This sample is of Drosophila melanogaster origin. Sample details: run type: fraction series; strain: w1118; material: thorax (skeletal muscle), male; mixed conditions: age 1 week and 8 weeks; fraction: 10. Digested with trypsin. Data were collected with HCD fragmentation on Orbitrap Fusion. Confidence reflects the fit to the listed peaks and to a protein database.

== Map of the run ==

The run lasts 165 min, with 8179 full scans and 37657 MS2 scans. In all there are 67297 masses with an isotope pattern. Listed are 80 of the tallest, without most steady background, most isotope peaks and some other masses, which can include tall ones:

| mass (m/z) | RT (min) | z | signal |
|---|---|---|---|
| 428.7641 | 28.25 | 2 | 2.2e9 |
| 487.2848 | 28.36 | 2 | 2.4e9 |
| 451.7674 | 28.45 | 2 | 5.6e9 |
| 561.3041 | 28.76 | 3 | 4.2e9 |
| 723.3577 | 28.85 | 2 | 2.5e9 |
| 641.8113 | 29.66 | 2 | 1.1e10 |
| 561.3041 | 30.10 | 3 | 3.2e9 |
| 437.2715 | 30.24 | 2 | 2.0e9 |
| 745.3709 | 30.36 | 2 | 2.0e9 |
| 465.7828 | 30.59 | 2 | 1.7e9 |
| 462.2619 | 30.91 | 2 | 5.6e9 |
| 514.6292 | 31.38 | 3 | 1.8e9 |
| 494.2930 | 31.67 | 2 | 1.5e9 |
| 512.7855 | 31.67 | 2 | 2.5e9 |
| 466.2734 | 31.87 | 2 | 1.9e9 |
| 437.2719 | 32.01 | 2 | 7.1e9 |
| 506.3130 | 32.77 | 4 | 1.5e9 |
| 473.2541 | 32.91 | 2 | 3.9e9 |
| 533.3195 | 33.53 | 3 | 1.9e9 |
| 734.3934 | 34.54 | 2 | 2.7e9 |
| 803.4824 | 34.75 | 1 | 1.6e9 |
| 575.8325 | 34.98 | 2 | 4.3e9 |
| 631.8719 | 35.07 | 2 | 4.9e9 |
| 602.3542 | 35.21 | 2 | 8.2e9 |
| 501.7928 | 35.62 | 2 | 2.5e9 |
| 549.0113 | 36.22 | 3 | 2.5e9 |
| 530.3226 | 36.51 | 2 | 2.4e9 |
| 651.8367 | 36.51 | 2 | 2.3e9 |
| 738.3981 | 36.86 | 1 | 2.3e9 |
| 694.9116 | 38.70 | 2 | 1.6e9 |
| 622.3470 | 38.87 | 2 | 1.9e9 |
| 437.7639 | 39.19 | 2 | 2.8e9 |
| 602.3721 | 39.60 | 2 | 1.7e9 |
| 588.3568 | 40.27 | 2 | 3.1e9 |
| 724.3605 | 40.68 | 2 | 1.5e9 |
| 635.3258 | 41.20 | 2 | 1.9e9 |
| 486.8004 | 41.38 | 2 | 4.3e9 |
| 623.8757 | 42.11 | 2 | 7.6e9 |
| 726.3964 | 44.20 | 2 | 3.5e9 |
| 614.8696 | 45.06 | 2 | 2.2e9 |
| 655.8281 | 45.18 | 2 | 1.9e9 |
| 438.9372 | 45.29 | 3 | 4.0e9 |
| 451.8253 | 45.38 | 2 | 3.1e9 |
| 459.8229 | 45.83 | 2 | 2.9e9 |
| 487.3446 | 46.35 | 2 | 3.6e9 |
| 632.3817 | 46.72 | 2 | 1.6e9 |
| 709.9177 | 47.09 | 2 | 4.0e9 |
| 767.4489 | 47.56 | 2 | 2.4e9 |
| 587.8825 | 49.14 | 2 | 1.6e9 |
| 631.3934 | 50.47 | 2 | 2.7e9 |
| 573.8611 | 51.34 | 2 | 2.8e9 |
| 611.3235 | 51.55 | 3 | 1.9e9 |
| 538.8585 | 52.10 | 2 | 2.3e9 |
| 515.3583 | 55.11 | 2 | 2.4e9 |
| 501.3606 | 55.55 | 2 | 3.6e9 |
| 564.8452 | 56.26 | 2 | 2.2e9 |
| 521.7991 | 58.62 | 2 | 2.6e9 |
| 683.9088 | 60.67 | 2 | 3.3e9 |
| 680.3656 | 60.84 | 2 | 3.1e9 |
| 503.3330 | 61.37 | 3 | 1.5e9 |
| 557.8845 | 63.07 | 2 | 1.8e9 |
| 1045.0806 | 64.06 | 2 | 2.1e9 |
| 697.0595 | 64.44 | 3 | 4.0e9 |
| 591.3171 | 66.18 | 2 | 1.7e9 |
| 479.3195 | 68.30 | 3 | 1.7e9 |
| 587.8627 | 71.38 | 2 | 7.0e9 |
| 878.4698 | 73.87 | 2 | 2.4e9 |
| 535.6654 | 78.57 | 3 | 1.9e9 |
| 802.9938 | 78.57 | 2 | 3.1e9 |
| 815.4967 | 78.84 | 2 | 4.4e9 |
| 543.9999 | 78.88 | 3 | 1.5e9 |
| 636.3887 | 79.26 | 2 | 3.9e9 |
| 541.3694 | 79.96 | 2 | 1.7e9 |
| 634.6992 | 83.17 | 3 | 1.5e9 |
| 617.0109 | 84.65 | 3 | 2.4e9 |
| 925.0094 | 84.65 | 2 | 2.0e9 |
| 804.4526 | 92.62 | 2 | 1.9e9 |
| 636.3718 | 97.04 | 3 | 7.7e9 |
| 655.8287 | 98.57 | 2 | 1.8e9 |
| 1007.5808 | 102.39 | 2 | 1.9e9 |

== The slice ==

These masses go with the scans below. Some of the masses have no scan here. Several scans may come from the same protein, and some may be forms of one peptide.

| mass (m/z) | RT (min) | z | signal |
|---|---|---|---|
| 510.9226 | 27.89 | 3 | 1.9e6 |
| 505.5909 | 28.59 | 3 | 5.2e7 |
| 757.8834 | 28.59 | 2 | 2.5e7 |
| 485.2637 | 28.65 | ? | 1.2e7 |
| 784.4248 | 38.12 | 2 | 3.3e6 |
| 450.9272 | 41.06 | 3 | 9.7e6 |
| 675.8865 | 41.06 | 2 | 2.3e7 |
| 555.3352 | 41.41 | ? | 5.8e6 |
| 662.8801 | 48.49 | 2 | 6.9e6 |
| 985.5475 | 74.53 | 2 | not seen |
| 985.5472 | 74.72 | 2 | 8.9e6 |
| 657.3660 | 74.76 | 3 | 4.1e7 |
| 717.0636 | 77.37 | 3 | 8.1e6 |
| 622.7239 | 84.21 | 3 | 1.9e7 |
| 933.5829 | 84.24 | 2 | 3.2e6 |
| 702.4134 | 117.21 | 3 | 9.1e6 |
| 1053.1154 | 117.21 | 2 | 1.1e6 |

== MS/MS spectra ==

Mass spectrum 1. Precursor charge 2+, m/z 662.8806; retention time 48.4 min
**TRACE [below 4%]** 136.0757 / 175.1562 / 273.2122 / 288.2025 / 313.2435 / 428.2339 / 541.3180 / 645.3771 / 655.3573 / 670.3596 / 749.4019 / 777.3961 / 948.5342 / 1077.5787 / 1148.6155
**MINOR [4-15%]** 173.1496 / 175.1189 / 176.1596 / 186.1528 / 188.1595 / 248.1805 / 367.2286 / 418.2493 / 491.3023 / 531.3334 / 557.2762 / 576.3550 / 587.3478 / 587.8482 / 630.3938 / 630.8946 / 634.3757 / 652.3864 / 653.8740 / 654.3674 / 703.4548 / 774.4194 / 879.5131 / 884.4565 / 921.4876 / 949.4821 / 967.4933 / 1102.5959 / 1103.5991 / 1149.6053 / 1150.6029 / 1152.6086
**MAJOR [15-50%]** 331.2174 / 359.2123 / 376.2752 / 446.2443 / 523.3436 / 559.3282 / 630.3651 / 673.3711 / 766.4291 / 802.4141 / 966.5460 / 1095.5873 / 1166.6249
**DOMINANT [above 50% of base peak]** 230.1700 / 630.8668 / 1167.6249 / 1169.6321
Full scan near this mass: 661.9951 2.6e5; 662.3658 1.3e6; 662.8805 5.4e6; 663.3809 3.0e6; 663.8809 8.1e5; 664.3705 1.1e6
Best candidate: [TMT6plex]-ESINEFK[TMT6plex], near certain, 99%
Protein: Nucleoprotein TPR (Mgtor, A1Z8P9)
What each peak is: [(230.1700, "cleaved tag"), (376.2752, "y1"), (802.4141, "b5"), (446.2443, "b2"), (359.2123, "b1"), (523.3436, "y2"), (766.4291, "y4"), (966.5460, "y6"), (673.3711, "b4"), (331.2174, "a1"), (559.3282, "b3"), (531.3334, "a3"), (774.4194, "a5"), (652.3864, "y3"), (949.4821, "b6"), (654.3674, "prec-17^2"), (879.5131, "y5"), (653.8740, "prec-18^2"), (418.2493, "a2"), (921.4876, "a6"), (634.3757, "y3-18"), (749.4019, "y4-17"), (645.3771, "a4"), (541.3180, "b3-18"), (428.2339, "b2-18"), (655.3573, "b4-18"), (948.5342, "y6-18")]

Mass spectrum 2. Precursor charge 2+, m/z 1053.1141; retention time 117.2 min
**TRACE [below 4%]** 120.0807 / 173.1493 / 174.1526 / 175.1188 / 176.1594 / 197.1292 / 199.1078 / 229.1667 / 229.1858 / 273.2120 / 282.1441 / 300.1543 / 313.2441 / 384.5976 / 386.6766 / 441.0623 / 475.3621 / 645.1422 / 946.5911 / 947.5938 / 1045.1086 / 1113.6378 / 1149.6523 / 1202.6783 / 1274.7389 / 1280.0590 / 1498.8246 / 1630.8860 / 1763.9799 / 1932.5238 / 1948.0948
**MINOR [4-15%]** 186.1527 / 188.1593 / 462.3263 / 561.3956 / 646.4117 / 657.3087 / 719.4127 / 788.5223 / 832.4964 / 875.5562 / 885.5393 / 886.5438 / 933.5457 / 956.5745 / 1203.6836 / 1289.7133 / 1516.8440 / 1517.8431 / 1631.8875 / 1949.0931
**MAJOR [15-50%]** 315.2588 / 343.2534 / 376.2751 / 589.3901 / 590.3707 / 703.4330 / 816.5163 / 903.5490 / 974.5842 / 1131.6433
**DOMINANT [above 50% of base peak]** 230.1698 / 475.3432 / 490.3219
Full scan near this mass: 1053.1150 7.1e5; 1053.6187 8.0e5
Best candidate: [TMT6plex]-IFVGGLSAPTTLEDVK[TMT6plex], near certain, 99%
Protein: RNA-binding protein Musashi homolog Rbp6 (Rbp6, Q9VVE5)
What each peak is: [(230.1698, "cleaved tag"), (475.3432, "y2"), (490.3219, "b2"), (343.2534, "b1"), (376.2751, "y1"), (315.2588, "a1"), (1131.6433, "y8"), (589.3901, "b3"), (903.5490, "b7"), (703.4330, "b5"), (816.5163, "b6"), (974.5842, "b8"), (590.3707, "y3"), (719.4127, "y4"), (956.5745, "b8-18"), (646.4117, "b4"), (788.5223, "a6"), (462.3263, "a2"), (657.3087, "internal PTTLED"), (1517.8431, "y13+i"), (832.4964, "y5"), (1289.7133, "y10"), (1516.8440, "y13"), (886.5438, "b7-18+i"), (885.5393, "b7-18"), (933.5457, "y6"), (561.3956, "a3"), (875.5562, "a7"), (1202.6783, "y9"), (300.1543, "internal PTT"), (947.5938, "a8+i"), (282.1441, "internal PTT-18"), (120.0807, "imm. F"), (946.5911, "a8"), (1113.6378, "y8-18"), (1498.8246, "y13-18"), (1630.8860, "b14"), (199.1078, "internal PT")]

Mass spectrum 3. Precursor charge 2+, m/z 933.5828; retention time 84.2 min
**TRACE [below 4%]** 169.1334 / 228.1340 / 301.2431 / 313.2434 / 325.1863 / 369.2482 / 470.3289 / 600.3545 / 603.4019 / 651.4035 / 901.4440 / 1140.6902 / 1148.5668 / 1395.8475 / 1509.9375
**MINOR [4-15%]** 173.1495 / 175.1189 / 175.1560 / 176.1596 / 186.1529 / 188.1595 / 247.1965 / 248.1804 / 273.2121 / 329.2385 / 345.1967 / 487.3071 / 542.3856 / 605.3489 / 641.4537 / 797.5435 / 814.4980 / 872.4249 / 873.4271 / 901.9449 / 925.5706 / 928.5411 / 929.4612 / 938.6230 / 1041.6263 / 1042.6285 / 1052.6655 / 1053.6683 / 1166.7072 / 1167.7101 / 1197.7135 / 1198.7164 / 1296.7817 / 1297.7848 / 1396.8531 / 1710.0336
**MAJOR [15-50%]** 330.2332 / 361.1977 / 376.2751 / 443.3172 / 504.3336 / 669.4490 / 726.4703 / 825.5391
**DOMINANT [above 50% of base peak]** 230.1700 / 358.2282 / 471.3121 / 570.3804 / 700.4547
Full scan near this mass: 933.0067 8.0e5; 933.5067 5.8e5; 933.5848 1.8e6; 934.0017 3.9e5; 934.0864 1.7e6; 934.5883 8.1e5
Best candidate: [TMT6plex]-QIVVGVINNPVQK[TMT6plex], near certain, 99%
Protein: Inositol-1-monophosphatase (IMP, Q9VUW4)
What each peak is: [(230.1700, "cleaved tag"), (358.2282, "b1"), (471.3121, "b2"), (570.3804, "b3"), (700.4547, "y4"), (376.2751, "y1"), (726.4703, "b5"), (504.3336, "y2"), (669.4490, "b4"), (825.5391, "b6"), (330.2332, "a1"), (443.3172, "a2"), (814.4980, "y5"), (928.5411, "y6"), (1198.7164, "y9+i"), (1197.7135, "y9"), (938.6230, "b7"), (1167.7101, "b9+i"), (1166.7072, "b9"), (1042.6285, "y7+i"), (1041.6263, "y7"), (1297.7848, "y10+i"), (542.3856, "a3"), (1296.7817, "y10"), (797.5435, "a6"), (1053.6683, "b8+i"), (1052.6655, "b8"), (487.3071, "y2-17"), (641.4537, "a4"), (603.4019, "y3"), (228.1340, "internal IN"), (1395.8475, "y11"), (325.1863, "internal PVQ"), (369.2482, "internal IVVG"), (1140.6902, "y8")]

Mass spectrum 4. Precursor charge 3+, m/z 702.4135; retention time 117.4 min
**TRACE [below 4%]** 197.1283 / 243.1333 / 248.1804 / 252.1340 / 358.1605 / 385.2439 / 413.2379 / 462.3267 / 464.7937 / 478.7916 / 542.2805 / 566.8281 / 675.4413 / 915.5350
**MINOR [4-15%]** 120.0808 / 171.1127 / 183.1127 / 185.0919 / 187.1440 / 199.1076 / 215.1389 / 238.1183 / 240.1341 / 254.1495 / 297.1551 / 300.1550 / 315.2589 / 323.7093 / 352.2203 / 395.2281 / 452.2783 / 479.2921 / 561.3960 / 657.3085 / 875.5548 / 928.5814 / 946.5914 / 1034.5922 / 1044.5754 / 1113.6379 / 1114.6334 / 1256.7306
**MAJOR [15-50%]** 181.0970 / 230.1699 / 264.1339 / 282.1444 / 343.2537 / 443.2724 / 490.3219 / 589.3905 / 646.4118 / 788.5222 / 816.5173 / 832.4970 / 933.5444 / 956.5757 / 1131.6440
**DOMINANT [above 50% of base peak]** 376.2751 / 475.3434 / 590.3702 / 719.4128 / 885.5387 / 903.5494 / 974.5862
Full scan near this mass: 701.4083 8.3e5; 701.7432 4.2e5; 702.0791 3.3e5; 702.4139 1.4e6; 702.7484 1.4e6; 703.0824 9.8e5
The same neutral mass as scan 2, at another charge and at about the same time. Recurring here: that scan's b8, y1, y2, y3, y4, y5, y6 and y8.
Best candidate: [TMT6plex]-IFVGGLSAPTTLEDVK[TMT6plex], near certain, 99%
Protein: RNA-binding protein Musashi homolog Rbp6 (Rbp6, Q9VVE5)
What each peak is: [(719.4128, "y4"), (475.3434, "y2"), (376.2751, "y1"), (590.3702, "y3"), (903.5494, "b7"), (974.5862, "b8"), (885.5387, "b7-18"), (589.3905, "b3"), (230.1699, "cleaved tag"), (490.3219, "b2"), (816.5173, "b6"), (282.1444, "internal PTT-18"), (956.5757, "b8-18"), (832.4970, "y5"), (646.4118, "b4"), (343.2537, "b1"), (1131.6440, "y8"), (933.5444, "y6"), (181.0970, "internal PT-18"), (788.5222, "a6"), (187.1440, "internal TL-28"), (315.2589, "a1"), (946.5914, "a8"), (171.1127, "internal GL"), (199.1076, "internal PT"), (1034.5922, "y7"), (300.1550, "internal PTT"), (215.1389, "internal TL"), (875.5548, "a7"), (657.3085, "internal PTTLED"), (561.3960, "a3"), (1114.6334, "y8-18+i"), (1113.6379, "y8-18"), (120.0808, "imm. F"), (915.5350, "y6-18"), (243.1333, "internal LE"), (358.1605, "internal LED"), (197.1283, "internal TL-18"), (462.3267, "a2"), (542.2805, "internal PTTLE"), (413.2379, "internal PTTL")]

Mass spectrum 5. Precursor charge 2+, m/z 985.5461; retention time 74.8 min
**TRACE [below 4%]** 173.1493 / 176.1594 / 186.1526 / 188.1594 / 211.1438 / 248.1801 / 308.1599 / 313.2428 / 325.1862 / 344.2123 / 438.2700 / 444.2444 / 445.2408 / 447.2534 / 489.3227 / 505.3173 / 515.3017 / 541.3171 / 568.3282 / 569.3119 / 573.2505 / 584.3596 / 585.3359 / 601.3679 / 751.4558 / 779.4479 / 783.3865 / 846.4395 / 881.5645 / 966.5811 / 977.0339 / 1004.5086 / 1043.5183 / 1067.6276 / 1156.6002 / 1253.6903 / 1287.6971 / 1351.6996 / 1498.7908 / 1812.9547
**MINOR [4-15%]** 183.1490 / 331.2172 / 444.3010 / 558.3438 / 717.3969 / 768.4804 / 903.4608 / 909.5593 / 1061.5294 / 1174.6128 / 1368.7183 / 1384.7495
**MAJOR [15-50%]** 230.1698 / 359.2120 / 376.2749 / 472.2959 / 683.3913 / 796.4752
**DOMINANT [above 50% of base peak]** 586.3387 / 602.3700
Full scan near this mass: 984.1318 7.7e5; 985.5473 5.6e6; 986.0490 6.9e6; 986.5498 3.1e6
Best candidate: [TMT6plex]-ELNPILGTGEDPEK[TMT6plex], near certain, 99%
Protein: L-lactate dehydrogenase (Ldh, Q95028)
What each peak is: [(602.3700, "y3"), (586.3387, "b3"), (359.2120, "b1"), (230.1698, "cleaved tag"), (376.2749, "y1"), (472.2959, "b2"), (796.4752, "b5"), (683.3913, "b4"), (1061.5294, "y8"), (331.2172, "a1"), (558.3438, "a3"), (909.5593, "b6"), (768.4804, "a5"), (1174.6128, "y9"), (444.3010, "a2"), (1384.7495, "y11"), (1368.7183, "b11"), (717.3969, "y4"), (903.4608, "y6"), (183.1490, "internal PI-28"), (1004.5086, "y7"), (211.1438, "internal PI"), (966.5811, "b7"), (505.3173, "y2"), (584.3596, "y3-18"), (325.1862, "internal LNP"), (881.5645, "a6"), (779.4479, "b5-17"), (569.3119, "b3-17"), (1067.6276, "b8"), (1043.5183, "y8-18"), (977.0339, "prec-17^2"), (1351.6996, "b11-17"), (846.4395, "y5"), (1253.6903, "b10"), (1498.7908, "y12"), (1287.6971, "y10"), (438.2700, "internal LNPI"), (568.3282, "b3-18"), (1156.6002, "y9-18")]

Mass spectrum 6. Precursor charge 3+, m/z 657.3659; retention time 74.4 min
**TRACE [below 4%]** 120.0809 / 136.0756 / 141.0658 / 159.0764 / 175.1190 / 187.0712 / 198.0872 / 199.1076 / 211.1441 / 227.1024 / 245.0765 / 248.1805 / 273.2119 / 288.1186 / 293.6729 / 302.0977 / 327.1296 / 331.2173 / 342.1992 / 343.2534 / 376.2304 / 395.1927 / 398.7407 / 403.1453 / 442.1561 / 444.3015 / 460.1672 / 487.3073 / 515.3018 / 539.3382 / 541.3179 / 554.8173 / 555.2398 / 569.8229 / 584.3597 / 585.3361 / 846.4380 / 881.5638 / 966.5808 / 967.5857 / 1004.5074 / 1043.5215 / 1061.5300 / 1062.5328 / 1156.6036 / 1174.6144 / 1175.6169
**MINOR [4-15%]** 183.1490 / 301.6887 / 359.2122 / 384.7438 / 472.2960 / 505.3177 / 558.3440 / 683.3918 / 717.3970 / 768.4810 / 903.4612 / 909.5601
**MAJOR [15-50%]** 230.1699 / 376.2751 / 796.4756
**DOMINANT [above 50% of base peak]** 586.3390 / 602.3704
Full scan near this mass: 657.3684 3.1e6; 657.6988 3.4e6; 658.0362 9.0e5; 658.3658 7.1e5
Same neutral mass as scan 5, in a different charge state and at about the same time. The peaks in common include that scan's y2, y3, y4, y5, y6, y7, y8 and y9.
Best candidate: [TMT6plex]-ELNPILGTGEDPEK[TMT6plex], near certain, 99%
Protein: L-lactate dehydrogenase (Ldh, Q95028)
What each peak is: [(586.3390, "b3"), (602.3704, "y3"), (376.2751, "y1"), (796.4756, "b5"), (230.1699, "cleaved tag"), (505.3177, "y2"), (472.2960, "b2"), (683.3918, "b4"), (301.6887, "y3^2"), (359.2122, "b1"), (183.1490, "internal PI-28"), (717.3970, "y4"), (768.4810, "a5"), (558.3440, "a3"), (909.5601, "b6"), (903.4612, "y6"), (159.0764, "internal GT"), (1062.5328, "y8+i"), (1061.5300, "y8"), (187.0712, "internal GE"), (302.0977, "internal GED"), (444.3015, "a2"), (487.3073, "y2-18"), (331.2173, "a1"), (1175.6169, "y9+i"), (967.5857, "b7+i"), (141.0658, "internal GT-18"), (1174.6144, "y9"), (966.5808, "b7"), (199.1076, "internal PE-28"), (846.4380, "y5"), (245.0765, "internal ED"), (1043.5215, "y8-18"), (881.5638, "a6"), (403.1453, "internal TGED"), (288.1186, "internal TGE"), (1004.5074, "y7"), (584.3597, "y3-18"), (227.1024, "internal PE"), (1156.6036, "y9-18"), (211.1441, "internal PI")]

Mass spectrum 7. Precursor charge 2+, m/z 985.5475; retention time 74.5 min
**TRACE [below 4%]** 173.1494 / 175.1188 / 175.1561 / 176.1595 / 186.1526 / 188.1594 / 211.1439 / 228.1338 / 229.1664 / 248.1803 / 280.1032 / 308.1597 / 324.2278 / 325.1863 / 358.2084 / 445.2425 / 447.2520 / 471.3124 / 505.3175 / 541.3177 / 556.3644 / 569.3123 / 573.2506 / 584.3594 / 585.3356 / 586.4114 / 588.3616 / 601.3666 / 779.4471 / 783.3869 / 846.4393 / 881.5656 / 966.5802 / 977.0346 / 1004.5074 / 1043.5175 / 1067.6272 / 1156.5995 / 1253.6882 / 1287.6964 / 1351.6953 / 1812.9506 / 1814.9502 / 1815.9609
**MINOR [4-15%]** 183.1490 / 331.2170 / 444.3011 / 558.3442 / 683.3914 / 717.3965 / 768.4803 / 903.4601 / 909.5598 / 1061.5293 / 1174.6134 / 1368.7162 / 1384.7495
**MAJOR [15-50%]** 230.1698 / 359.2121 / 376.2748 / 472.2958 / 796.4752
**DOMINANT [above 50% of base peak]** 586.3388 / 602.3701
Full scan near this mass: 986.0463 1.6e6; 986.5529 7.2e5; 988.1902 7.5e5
Same precursor as scan 5 and at about the same time. Shared peaks include that scan's y4, y5, y6, y7, y8, y9, y10 and y11.
Best candidate: [TMT6plex]-ELNPILGTGEDPEK[TMT6plex], near certain, 99%
Protein: L-lactate dehydrogenase (Ldh, Q95028)
What each peak is: [(602.3701, "y3"), (586.3388, "b3"), (230.1698, "cleaved tag"), (359.2121, "b1"), (376.2748, "y1"), (472.2958, "b2"), (796.4752, "b5"), (683.3914, "b4"), (331.2170, "a1"), (1061.5293, "y8"), (558.3442, "a3"), (909.5598, "b6"), (768.4803, "a5"), (1174.6134, "y9"), (444.3011, "a2"), (1368.7162, "b11"), (1384.7495, "y11"), (717.3965, "y4"), (903.4601, "y6"), (183.1490, "internal PI-28"), (1004.5074, "y7"), (505.3175, "y2"), (966.5802, "b7"), (325.1863, "internal LNP"), (211.1439, "internal PI"), (569.3123, "b3-17"), (584.3594, "y3-18"), (881.5656, "a6"), (324.2278, "internal PIL"), (779.4471, "b5-17"), (1067.6272, "b8"), (1043.5175, "y8-18"), (1287.6964, "y10"), (228.1338, "internal LN"), (846.4393, "y5"), (977.0346, "prec-17^2"), (1253.6882, "b10"), (1351.6953, "b11-17"), (1156.5995, "y9-18")]

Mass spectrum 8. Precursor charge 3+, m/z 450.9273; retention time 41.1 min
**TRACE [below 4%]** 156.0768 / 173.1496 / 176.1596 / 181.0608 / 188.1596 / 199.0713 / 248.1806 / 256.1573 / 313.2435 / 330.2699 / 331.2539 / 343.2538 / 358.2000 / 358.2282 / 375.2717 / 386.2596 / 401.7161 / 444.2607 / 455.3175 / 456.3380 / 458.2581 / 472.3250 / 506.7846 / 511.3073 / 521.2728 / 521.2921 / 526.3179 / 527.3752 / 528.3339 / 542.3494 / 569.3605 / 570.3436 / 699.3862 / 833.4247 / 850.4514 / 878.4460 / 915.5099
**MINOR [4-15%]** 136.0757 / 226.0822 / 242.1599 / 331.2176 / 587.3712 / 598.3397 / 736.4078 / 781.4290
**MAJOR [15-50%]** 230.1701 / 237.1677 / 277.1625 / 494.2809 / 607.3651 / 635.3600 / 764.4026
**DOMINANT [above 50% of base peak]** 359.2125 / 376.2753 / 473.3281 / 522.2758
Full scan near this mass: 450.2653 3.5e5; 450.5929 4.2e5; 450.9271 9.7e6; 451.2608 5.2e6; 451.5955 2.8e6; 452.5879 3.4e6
Best candidate: [TMT6plex]-EIYENPK[TMT6plex], very likely, 85%; alternatively [TMT6plex]-EYIENPK[TMT6plex], long shot, 5%
Protein: UDP-glycosyltransferase family 37 member E1 (Ugt37E1, Q9VJH9)
What each peak is, assuming the first: [(473.3281, "y2"), (376.2753, "y1"), (359.2125, "b1"), (635.3600, "b3"), (230.1701, "cleaved tag"), (237.1677, "y2^2"), (764.4026, "b4"), (607.3651, "a3"), (331.2176, "a1"), (736.4078, "a4"), (136.0757, "imm. Y"), (587.3712, "y3"), (878.4460, "b5"), (570.3436, "y3-17"), (699.3862, "y4-17"), (850.4514, "a5"), (455.3175, "y2-18"), (569.3605, "y3-18")]

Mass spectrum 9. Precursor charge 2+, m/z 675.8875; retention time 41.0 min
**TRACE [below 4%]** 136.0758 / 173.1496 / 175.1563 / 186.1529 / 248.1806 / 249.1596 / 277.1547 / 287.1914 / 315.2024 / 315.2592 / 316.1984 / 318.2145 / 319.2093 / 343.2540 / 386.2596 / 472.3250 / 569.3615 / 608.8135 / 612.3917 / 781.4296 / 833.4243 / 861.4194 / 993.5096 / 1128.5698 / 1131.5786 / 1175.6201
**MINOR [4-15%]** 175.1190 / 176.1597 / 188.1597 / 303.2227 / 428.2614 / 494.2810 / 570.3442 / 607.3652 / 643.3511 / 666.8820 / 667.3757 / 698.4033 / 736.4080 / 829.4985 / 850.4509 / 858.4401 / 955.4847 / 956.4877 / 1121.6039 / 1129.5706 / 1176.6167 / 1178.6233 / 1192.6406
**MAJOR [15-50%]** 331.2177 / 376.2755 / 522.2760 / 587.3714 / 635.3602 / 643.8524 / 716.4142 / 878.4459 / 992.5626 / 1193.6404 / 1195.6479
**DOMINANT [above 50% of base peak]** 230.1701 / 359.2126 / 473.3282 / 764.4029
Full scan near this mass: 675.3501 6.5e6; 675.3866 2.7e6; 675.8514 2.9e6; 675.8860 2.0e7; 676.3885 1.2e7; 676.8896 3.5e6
Best candidate: [TMT6plex]-EYIENPK[TMT6plex], likely, 65%; alternatively [TMT6plex]-EIYENPK[TMT6plex], long shot, 10%
What each peak is, assuming the first: [(473.3282, "y2"), (230.1701, "cleaved tag"), (359.2126, "b1"), (764.4029, "b4"), (878.4459, "b5"), (522.2760, "b2"), (635.3602, "b3"), (331.2177, "a1"), (587.3714, "y3"), (376.2755, "y1"), (716.4142, "y4"), (992.5626, "y6"), (494.2810, "a2"), (829.4985, "y5"), (607.3652, "a3"), (850.4509, "a5"), (736.4080, "a4"), (667.3757, "prec-17^2"), (570.3442, "y3-17"), (698.4033, "y4-18"), (666.8820, "prec-18^2"), (569.3615, "y3-18"), (249.1596, "internal YI-28"), (861.4194, "b5-17"), (136.0758, "imm. Y"), (277.1547, "internal YI")]

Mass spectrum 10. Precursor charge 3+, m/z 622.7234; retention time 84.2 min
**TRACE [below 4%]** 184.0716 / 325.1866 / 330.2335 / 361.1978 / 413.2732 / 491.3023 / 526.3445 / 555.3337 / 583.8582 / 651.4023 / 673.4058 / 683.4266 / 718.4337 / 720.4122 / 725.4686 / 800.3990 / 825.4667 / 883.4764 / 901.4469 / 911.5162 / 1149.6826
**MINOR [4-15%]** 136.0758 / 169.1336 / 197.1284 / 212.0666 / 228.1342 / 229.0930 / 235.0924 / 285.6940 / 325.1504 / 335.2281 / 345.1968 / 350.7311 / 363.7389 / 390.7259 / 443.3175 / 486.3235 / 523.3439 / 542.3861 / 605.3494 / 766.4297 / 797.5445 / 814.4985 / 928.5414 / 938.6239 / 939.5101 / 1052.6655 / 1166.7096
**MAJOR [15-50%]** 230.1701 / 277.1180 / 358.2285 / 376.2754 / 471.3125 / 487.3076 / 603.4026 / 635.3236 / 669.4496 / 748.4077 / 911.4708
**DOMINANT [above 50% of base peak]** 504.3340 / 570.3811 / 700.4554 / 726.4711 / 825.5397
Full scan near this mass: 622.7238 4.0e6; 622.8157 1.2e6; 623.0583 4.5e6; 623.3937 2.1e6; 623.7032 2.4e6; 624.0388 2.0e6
The same neutral mass as scan 3, in a different charge state and at about the same time. The peaks in common include that scan's b8, b9, y1, y2, y3, y4, y5 and y6.
Best candidate: [TMT6plex]-QIVVGVINNPVQK[TMT6plex], near certain, 99%
Protein: Inositol-1-monophosphatase (IMP, Q9VUW4)
What each peak is: [(726.4711, "b5"), (504.3340, "y2"), (825.5397, "b6"), (700.4554, "y4"), (570.3811, "b3"), (376.2754, "y1"), (669.4496, "b4"), (471.3125, "b2"), (603.4026, "y3"), (230.1701, "cleaved tag"), (487.3076, "y2-17"), (358.2285, "b1"), (938.6239, "b7"), (169.1336, "internal PV-28"), (350.7311, "y4^2"), (797.5445, "a6"), (814.4985, "y5"), (1052.6655, "b8"), (486.3235, "y2-18"), (928.5414, "y6"), (228.1342, "internal IN"), (197.1284, "internal PV"), (1166.7096, "b9"), (229.0930, "internal NN"), (443.3175, "a2"), (542.3861, "a3"), (1149.6826, "b9-17"), (325.1866, "internal PVQ"), (330.2335, "a1"), (911.5162, "y6-17"), (683.4266, "y4-17")]

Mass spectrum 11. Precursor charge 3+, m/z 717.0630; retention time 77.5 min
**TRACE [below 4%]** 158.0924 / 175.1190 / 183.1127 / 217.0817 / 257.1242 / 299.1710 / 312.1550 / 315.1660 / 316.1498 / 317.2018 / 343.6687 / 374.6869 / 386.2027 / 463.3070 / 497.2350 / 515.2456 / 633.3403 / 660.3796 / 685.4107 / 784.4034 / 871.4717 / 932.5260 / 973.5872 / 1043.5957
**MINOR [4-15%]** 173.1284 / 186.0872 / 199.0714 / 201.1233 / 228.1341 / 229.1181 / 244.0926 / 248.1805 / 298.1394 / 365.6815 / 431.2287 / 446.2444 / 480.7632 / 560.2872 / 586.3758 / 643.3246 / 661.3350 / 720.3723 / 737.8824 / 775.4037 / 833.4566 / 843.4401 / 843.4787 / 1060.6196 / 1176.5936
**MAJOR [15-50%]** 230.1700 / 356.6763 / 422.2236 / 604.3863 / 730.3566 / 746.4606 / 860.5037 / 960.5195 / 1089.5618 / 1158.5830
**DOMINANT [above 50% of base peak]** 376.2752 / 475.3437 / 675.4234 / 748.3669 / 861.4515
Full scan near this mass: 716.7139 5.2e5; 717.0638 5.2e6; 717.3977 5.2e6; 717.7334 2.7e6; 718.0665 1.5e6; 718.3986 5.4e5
Best candidate: [TMT6plex]-SENTSLVESLNAAEVK[TMT6plex], near certain, 99%
Protein: Nucleoprotein TPR (Mgtor, A1Z8P9)
What each peak is: [(861.4515, "b6"), (376.2752, "y1"), (748.3669, "b5"), (675.4234, "y4"), (475.3437, "y2"), (604.3863, "y3"), (730.3566, "b5-18"), (960.5195, "b7"), (860.5037, "y6"), (230.1700, "cleaved tag"), (746.4606, "y5"), (1158.5830, "b9-18"), (1089.5618, "b8"), (833.4566, "a6"), (661.3350, "b4"), (843.4401, "b6-18"), (298.1394, "internal VES-18"), (1176.5936, "b9"), (560.2872, "b3"), (586.3758, "y3-18"), (229.1181, "internal VE"), (201.1233, "internal SL"), (186.0872, "internal NA"), (446.2444, "b2"), (173.1284, "internal SL-28"), (244.0926, "internal EN"), (199.0714, "internal ES-18"), (720.3723, "a5"), (843.4787, "y6-17"), (228.1341, "internal LN"), (1060.6196, "y8"), (643.3246, "b4-18"), (973.5872, "y7"), (633.3403, "a4"), (932.5260, "a7"), (158.0924, "internal NA-28"), (315.1660, "internal SLN"), (386.2027, "internal SLNA"), (299.1710, "internal LNA"), (316.1498, "internal VES"), (217.0817, "internal ES"), (1043.5957, "y8-17"), (183.1127, "internal SL-18"), (257.1242, "internal NAA"), (317.2018, "b1")]

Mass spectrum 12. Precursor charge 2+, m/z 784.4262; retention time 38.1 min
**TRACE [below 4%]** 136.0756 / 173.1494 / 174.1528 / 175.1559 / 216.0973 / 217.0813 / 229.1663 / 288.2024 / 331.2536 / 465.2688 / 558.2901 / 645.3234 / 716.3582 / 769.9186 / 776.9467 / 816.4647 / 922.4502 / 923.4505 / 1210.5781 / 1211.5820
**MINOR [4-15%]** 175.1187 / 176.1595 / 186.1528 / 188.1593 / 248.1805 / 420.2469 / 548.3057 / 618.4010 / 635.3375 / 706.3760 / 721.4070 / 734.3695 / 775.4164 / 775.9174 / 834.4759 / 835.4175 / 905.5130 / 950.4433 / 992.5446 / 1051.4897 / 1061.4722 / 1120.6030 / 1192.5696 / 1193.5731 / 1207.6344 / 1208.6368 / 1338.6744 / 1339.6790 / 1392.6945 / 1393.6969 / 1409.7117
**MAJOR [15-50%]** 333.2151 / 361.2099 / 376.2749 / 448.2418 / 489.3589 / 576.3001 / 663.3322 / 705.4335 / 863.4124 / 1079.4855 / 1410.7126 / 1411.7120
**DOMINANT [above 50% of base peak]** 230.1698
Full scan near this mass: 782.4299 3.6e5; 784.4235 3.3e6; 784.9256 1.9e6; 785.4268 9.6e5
Best candidate: [TMT6plex]-MSQSAESEIK[TMT6plex], near certain, 99%
Protein: Nucleoprotein TPR (Mgtor, A1Z8P9)
What each peak is: [(230.1698, "cleaved tag"), (376.2749, "y1"), (361.2099, "b1"), (489.3589, "y2"), (705.4335, "y4"), (1079.4855, "b8"), (863.4124, "b6"), (663.3322, "b4"), (333.2151, "a1"), (576.3001, "b3"), (448.2418, "b2"), (734.3695, "b5"), (992.5446, "y7"), (1208.6368, "y9+i"), (1207.6344, "y9"), (950.4433, "b7"), (905.5130, "y6"), (548.3057, "a3"), (834.4759, "y5"), (1193.5731, "b9+i"), (618.4010, "y3"), (1051.4897, "a8"), (1192.5696, "b9"), (635.3375, "a4"), (835.4175, "a6"), (1061.4722, "b8-18"), (420.2469, "a2"), (775.4164, "prec-18^2"), (706.3760, "a5"), (1120.6030, "y8"), (558.2901, "b3-18"), (716.3582, "b5-18"), (645.3234, "b4-18"), (216.0973, "internal SQ"), (923.4505, "a7+i"), (816.4647, "y5-18"), (217.0813, "internal ES"), (922.4502, "a7")]

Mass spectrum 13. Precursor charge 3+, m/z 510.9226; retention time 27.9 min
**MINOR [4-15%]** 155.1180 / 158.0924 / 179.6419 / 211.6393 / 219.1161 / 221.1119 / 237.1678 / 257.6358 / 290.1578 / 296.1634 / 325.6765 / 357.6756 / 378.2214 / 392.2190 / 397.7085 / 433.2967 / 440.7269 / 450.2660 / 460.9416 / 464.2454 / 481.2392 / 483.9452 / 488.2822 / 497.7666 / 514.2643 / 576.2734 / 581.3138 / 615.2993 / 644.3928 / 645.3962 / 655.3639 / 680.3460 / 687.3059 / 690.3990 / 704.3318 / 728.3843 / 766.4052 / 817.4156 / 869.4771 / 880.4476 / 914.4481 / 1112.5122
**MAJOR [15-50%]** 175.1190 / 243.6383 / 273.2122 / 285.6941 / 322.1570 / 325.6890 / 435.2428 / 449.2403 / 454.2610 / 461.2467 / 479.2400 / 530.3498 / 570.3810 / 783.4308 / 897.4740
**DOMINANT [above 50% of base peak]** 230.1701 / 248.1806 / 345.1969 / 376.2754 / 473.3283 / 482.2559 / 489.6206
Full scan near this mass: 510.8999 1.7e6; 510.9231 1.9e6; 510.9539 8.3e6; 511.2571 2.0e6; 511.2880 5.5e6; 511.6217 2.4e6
Best candidate: [TMT6plex]-M[Oxidation]HEALQDSQAR, very likely, 90%
Protein: IP12282p (CG13657, Q9VBT4)
What each peak is: [(230.1701, "cleaved tag"), (175.1190, "y1"), (322.1570, "b3^2"), (461.2467, "y4"), (704.3318, "y6"), (514.2643, "b2"), (576.2734, "y5"), (450.2660, "b2-64"), (257.6358, "b2^2"), (357.6756, "b4^2"), (158.0924, "y1-17"), (687.3059, "y6-17"), (817.4156, "y7")]

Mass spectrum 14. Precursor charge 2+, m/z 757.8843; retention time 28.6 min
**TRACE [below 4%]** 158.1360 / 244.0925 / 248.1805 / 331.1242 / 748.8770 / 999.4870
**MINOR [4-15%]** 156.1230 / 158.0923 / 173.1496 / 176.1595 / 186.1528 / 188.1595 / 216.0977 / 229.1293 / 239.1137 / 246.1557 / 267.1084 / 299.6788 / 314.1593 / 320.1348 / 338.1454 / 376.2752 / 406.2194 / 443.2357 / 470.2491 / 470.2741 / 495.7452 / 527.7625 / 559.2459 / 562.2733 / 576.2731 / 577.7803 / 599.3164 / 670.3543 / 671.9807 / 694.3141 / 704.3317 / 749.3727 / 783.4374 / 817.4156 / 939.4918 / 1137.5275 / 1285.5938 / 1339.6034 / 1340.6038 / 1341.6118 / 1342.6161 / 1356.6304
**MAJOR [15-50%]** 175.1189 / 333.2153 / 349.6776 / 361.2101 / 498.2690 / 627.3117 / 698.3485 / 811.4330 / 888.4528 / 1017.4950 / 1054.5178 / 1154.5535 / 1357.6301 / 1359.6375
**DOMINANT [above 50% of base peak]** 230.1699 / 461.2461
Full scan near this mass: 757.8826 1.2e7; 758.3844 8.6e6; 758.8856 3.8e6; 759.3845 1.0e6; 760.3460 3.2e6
Against scan 13, this peptide measures about 15.99 Da lighter. Recurring here: that scan's y1, y4, y5, y6 and y7. Moved by the same mass: scan 13's b2 to 498.2690.
Best candidate: [TMT6plex]-MHEALQDSQAR, near certain, 99%
Protein: IP12282p (CG13657, Q9VBT4)
What each peak is: [(461.2461, "y4"), (230.1699, "cleaved tag"), (361.2101, "b1"), (888.4528, "y8"), (627.3117, "b3"), (175.1189, "y1"), (698.3485, "b4"), (1154.5535, "y10"), (333.2153, "a1"), (1017.4950, "y9"), (498.2690, "b2"), (1054.5178, "b7"), (811.4330, "b5"), (817.4156, "y7"), (470.2741, "a2"), (267.1084, "internal HE"), (939.4918, "b6"), (599.3164, "a3"), (527.7625, "b7^2"), (158.0923, "y1-17"), (229.1293, "y2-17"), (704.3317, "y6"), (576.2731, "y5"), (216.0977, "internal SQ"), (783.4374, "a5"), (246.1557, "y2"), (470.2491, "b6^2"), (338.1454, "internal HEA"), (577.7803, "y10^2"), (749.3727, "prec-17^2"), (443.2357, "y4-18"), (239.1137, "internal HE-28"), (1137.5275, "y10-17"), (562.2733, "b8-18^2"), (670.3543, "a4"), (320.1348, "internal HEA-18"), (559.2459, "y5-17"), (406.2194, "b5^2"), (244.0925, "internal QD"), (748.8770, "prec-18^2"), (999.4870, "y9-18"), (331.1242, "internal QDS")]

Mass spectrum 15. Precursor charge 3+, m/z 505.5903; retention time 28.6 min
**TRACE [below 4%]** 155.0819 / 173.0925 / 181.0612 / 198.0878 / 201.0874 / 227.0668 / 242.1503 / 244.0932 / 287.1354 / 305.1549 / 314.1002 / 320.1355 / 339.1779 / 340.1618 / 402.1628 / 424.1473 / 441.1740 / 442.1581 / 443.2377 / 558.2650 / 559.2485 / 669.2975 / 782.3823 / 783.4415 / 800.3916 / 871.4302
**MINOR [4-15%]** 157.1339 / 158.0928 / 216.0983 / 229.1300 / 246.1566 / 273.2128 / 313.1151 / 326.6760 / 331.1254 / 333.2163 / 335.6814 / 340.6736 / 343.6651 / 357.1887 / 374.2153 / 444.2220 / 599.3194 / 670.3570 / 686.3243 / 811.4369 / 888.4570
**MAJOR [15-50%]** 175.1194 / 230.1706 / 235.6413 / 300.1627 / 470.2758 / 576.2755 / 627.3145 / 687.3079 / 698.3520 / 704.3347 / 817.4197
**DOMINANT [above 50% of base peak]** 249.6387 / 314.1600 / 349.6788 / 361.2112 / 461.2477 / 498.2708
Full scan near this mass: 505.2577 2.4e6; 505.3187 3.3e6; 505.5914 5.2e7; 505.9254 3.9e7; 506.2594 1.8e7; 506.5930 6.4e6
Same neutral mass as scan 14, at another charge and at about the same time. Shared peaks include that scan's b5, y1, y2, y4, y5, y6, y7 and y8.
Best candidate: [TMT6plex]-MHEALQDSQAR, near certain, 99%
Protein: IP12282p (CG13657, Q9VBT4)
What each peak is: [(314.1600, "b3^2"), (498.2708, "b2"), (461.2477, "y4"), (349.6788, "b4^2"), (361.2112, "b1"), (249.6387, "b2^2"), (576.2755, "y5"), (704.3347, "y6"), (627.3145, "b3"), (698.3520, "b4"), (687.3079, "y6-17"), (175.1194, "y1"), (817.4197, "y7"), (470.2758, "a2"), (230.1706, "cleaved tag"), (333.2163, "a1"), (888.4570, "y8"), (246.1566, "y2"), (599.3194, "a3"), (229.1300, "y2-17"), (158.0928, "y1-17"), (216.0983, "internal SQ"), (313.1151, "internal QDS-18"), (686.3243, "y6-18"), (343.6651, "y6-18^2"), (374.2153, "y3"), (811.4369, "b5"), (331.1254, "internal QDS"), (670.3570, "a4"), (357.1887, "y3-17"), (340.6736, "b4-18^2"), (444.2220, "y4-17"), (244.0932, "internal QD"), (559.2485, "y5-17"), (201.0874, "internal EA"), (242.1503, "internal LQ"), (173.0925, "internal EA-28"), (783.4415, "a5"), (198.0878, "internal SQ-18"), (443.2377, "y4-18"), (558.2650, "y5-18"), (871.4302, "y8-17"), (305.1549, "b3-18^2"), (402.1628, "internal DSQA"), (287.1354, "internal SQA"), (800.3916, "y7-17")]

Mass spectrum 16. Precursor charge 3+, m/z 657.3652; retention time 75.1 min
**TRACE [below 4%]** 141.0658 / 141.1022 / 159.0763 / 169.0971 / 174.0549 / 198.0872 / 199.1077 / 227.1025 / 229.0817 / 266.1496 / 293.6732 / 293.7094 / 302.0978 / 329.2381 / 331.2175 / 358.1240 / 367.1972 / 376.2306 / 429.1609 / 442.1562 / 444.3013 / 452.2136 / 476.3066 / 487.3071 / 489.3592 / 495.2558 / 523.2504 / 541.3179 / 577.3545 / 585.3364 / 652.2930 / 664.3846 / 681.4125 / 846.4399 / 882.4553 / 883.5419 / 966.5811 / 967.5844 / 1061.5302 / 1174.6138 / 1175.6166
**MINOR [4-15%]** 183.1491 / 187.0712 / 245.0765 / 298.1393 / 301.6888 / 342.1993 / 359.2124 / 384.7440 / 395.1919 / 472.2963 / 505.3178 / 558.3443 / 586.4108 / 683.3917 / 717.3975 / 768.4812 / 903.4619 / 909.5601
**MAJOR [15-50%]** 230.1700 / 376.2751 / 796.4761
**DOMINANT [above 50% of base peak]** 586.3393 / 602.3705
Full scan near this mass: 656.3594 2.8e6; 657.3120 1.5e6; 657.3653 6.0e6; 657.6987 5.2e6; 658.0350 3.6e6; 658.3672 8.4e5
The same precursor as scan 6. Recurring here: scan 6's y2, y3, y3^2, y4, y5, y6, y8 and y9.
Best candidate: [TMT6plex]-ELNPILGTGEDPEK[TMT6plex], near certain, 99%
Protein: L-lactate dehydrogenase (Ldh, Q95028)
What each peak is: [(586.3393, "b3"), (602.3705, "y3"), (376.2751, "y1"), (796.4761, "b5"), (230.1700, "cleaved tag"), (472.2963, "b2"), (505.3178, "y2"), (683.3917, "b4"), (359.2124, "b1"), (301.6888, "y3^2"), (768.4812, "a5"), (717.3975, "y4"), (558.3443, "a3"), (909.5601, "b6"), (187.0712, "internal GE"), (903.4619, "y6"), (245.0765, "internal ED"), (159.0763, "internal GT"), (1061.5302, "y8"), (331.2175, "a1"), (444.3013, "a2"), (302.0978, "internal GED"), (487.3071, "y2-18"), (199.1077, "internal PE-28"), (1175.6166, "y9+i"), (967.5844, "b7+i"), (846.4399, "y5"), (966.5811, "b7"), (1174.6138, "y9"), (141.0658, "internal GT-18"), (227.1025, "internal PE")]

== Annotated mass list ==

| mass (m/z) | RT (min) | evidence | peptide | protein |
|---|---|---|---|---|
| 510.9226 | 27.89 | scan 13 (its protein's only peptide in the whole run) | [TMT6plex]-M[Oxidation]HEALQDSQAR | IP12282p (Q9VBT4) (rests on one peptide) |
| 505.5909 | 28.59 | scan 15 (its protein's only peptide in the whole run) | [TMT6plex]-MHEALQDSQAR | IP12282p (Q9VBT4) (rests on one peptide) |
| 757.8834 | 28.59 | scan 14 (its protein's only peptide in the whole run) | [TMT6plex]-MHEALQDSQAR | IP12282p (Q9VBT4) (rests on one peptide) |
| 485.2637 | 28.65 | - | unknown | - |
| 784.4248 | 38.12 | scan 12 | [TMT6plex]-MSQSAESEIK[TMT6plex] | Mgtor |
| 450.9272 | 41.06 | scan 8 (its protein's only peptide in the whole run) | [TMT6plex]-EIYENPK[TMT6plex] | Ugt37E1 (rests on one peptide) |
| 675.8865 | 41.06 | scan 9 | [TMT6plex]-EYIENPK[TMT6plex] (uncertain) | - |
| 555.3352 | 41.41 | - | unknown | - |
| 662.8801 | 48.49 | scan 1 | [TMT6plex]-ESINEFK[TMT6plex] | Mgtor |
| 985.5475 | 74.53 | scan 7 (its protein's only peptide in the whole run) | [TMT6plex]-ELNPILGTGEDPEK[TMT6plex] | Ldh (rests on one peptide) |
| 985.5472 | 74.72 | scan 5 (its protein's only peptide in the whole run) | [TMT6plex]-ELNPILGTGEDPEK[TMT6plex] | Ldh (rests on one peptide) |
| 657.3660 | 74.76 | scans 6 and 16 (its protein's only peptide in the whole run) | [TMT6plex]-ELNPILGTGEDPEK[TMT6plex] | Ldh (rests on one peptide) |
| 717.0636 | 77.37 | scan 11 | [TMT6plex]-SENTSLVESLNAAEVK[TMT6plex] | Mgtor |
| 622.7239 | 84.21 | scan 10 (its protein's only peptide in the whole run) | [TMT6plex]-QIVVGVINNPVQK[TMT6plex] | IMP (rests on one peptide) |
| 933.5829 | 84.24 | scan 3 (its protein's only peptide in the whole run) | [TMT6plex]-QIVVGVINNPVQK[TMT6plex] | IMP (rests on one peptide) |
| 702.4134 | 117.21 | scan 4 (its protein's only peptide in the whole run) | [TMT6plex]-IFVGGLSAPTTLEDVK[TMT6plex] | Rbp6 (rests on one peptide) |
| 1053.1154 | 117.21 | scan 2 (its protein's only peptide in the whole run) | [TMT6plex]-IFVGGLSAPTTLEDVK[TMT6plex] | Rbp6 (rests on one peptide) |

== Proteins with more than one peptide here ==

- Scans 1, 11 and 12: 3 peptides of Nucleoprotein TPR (Mgtor, A1Z8P9). These scans cover residues 862-868, 967-976 and 1058-1073 of its 2346 residues.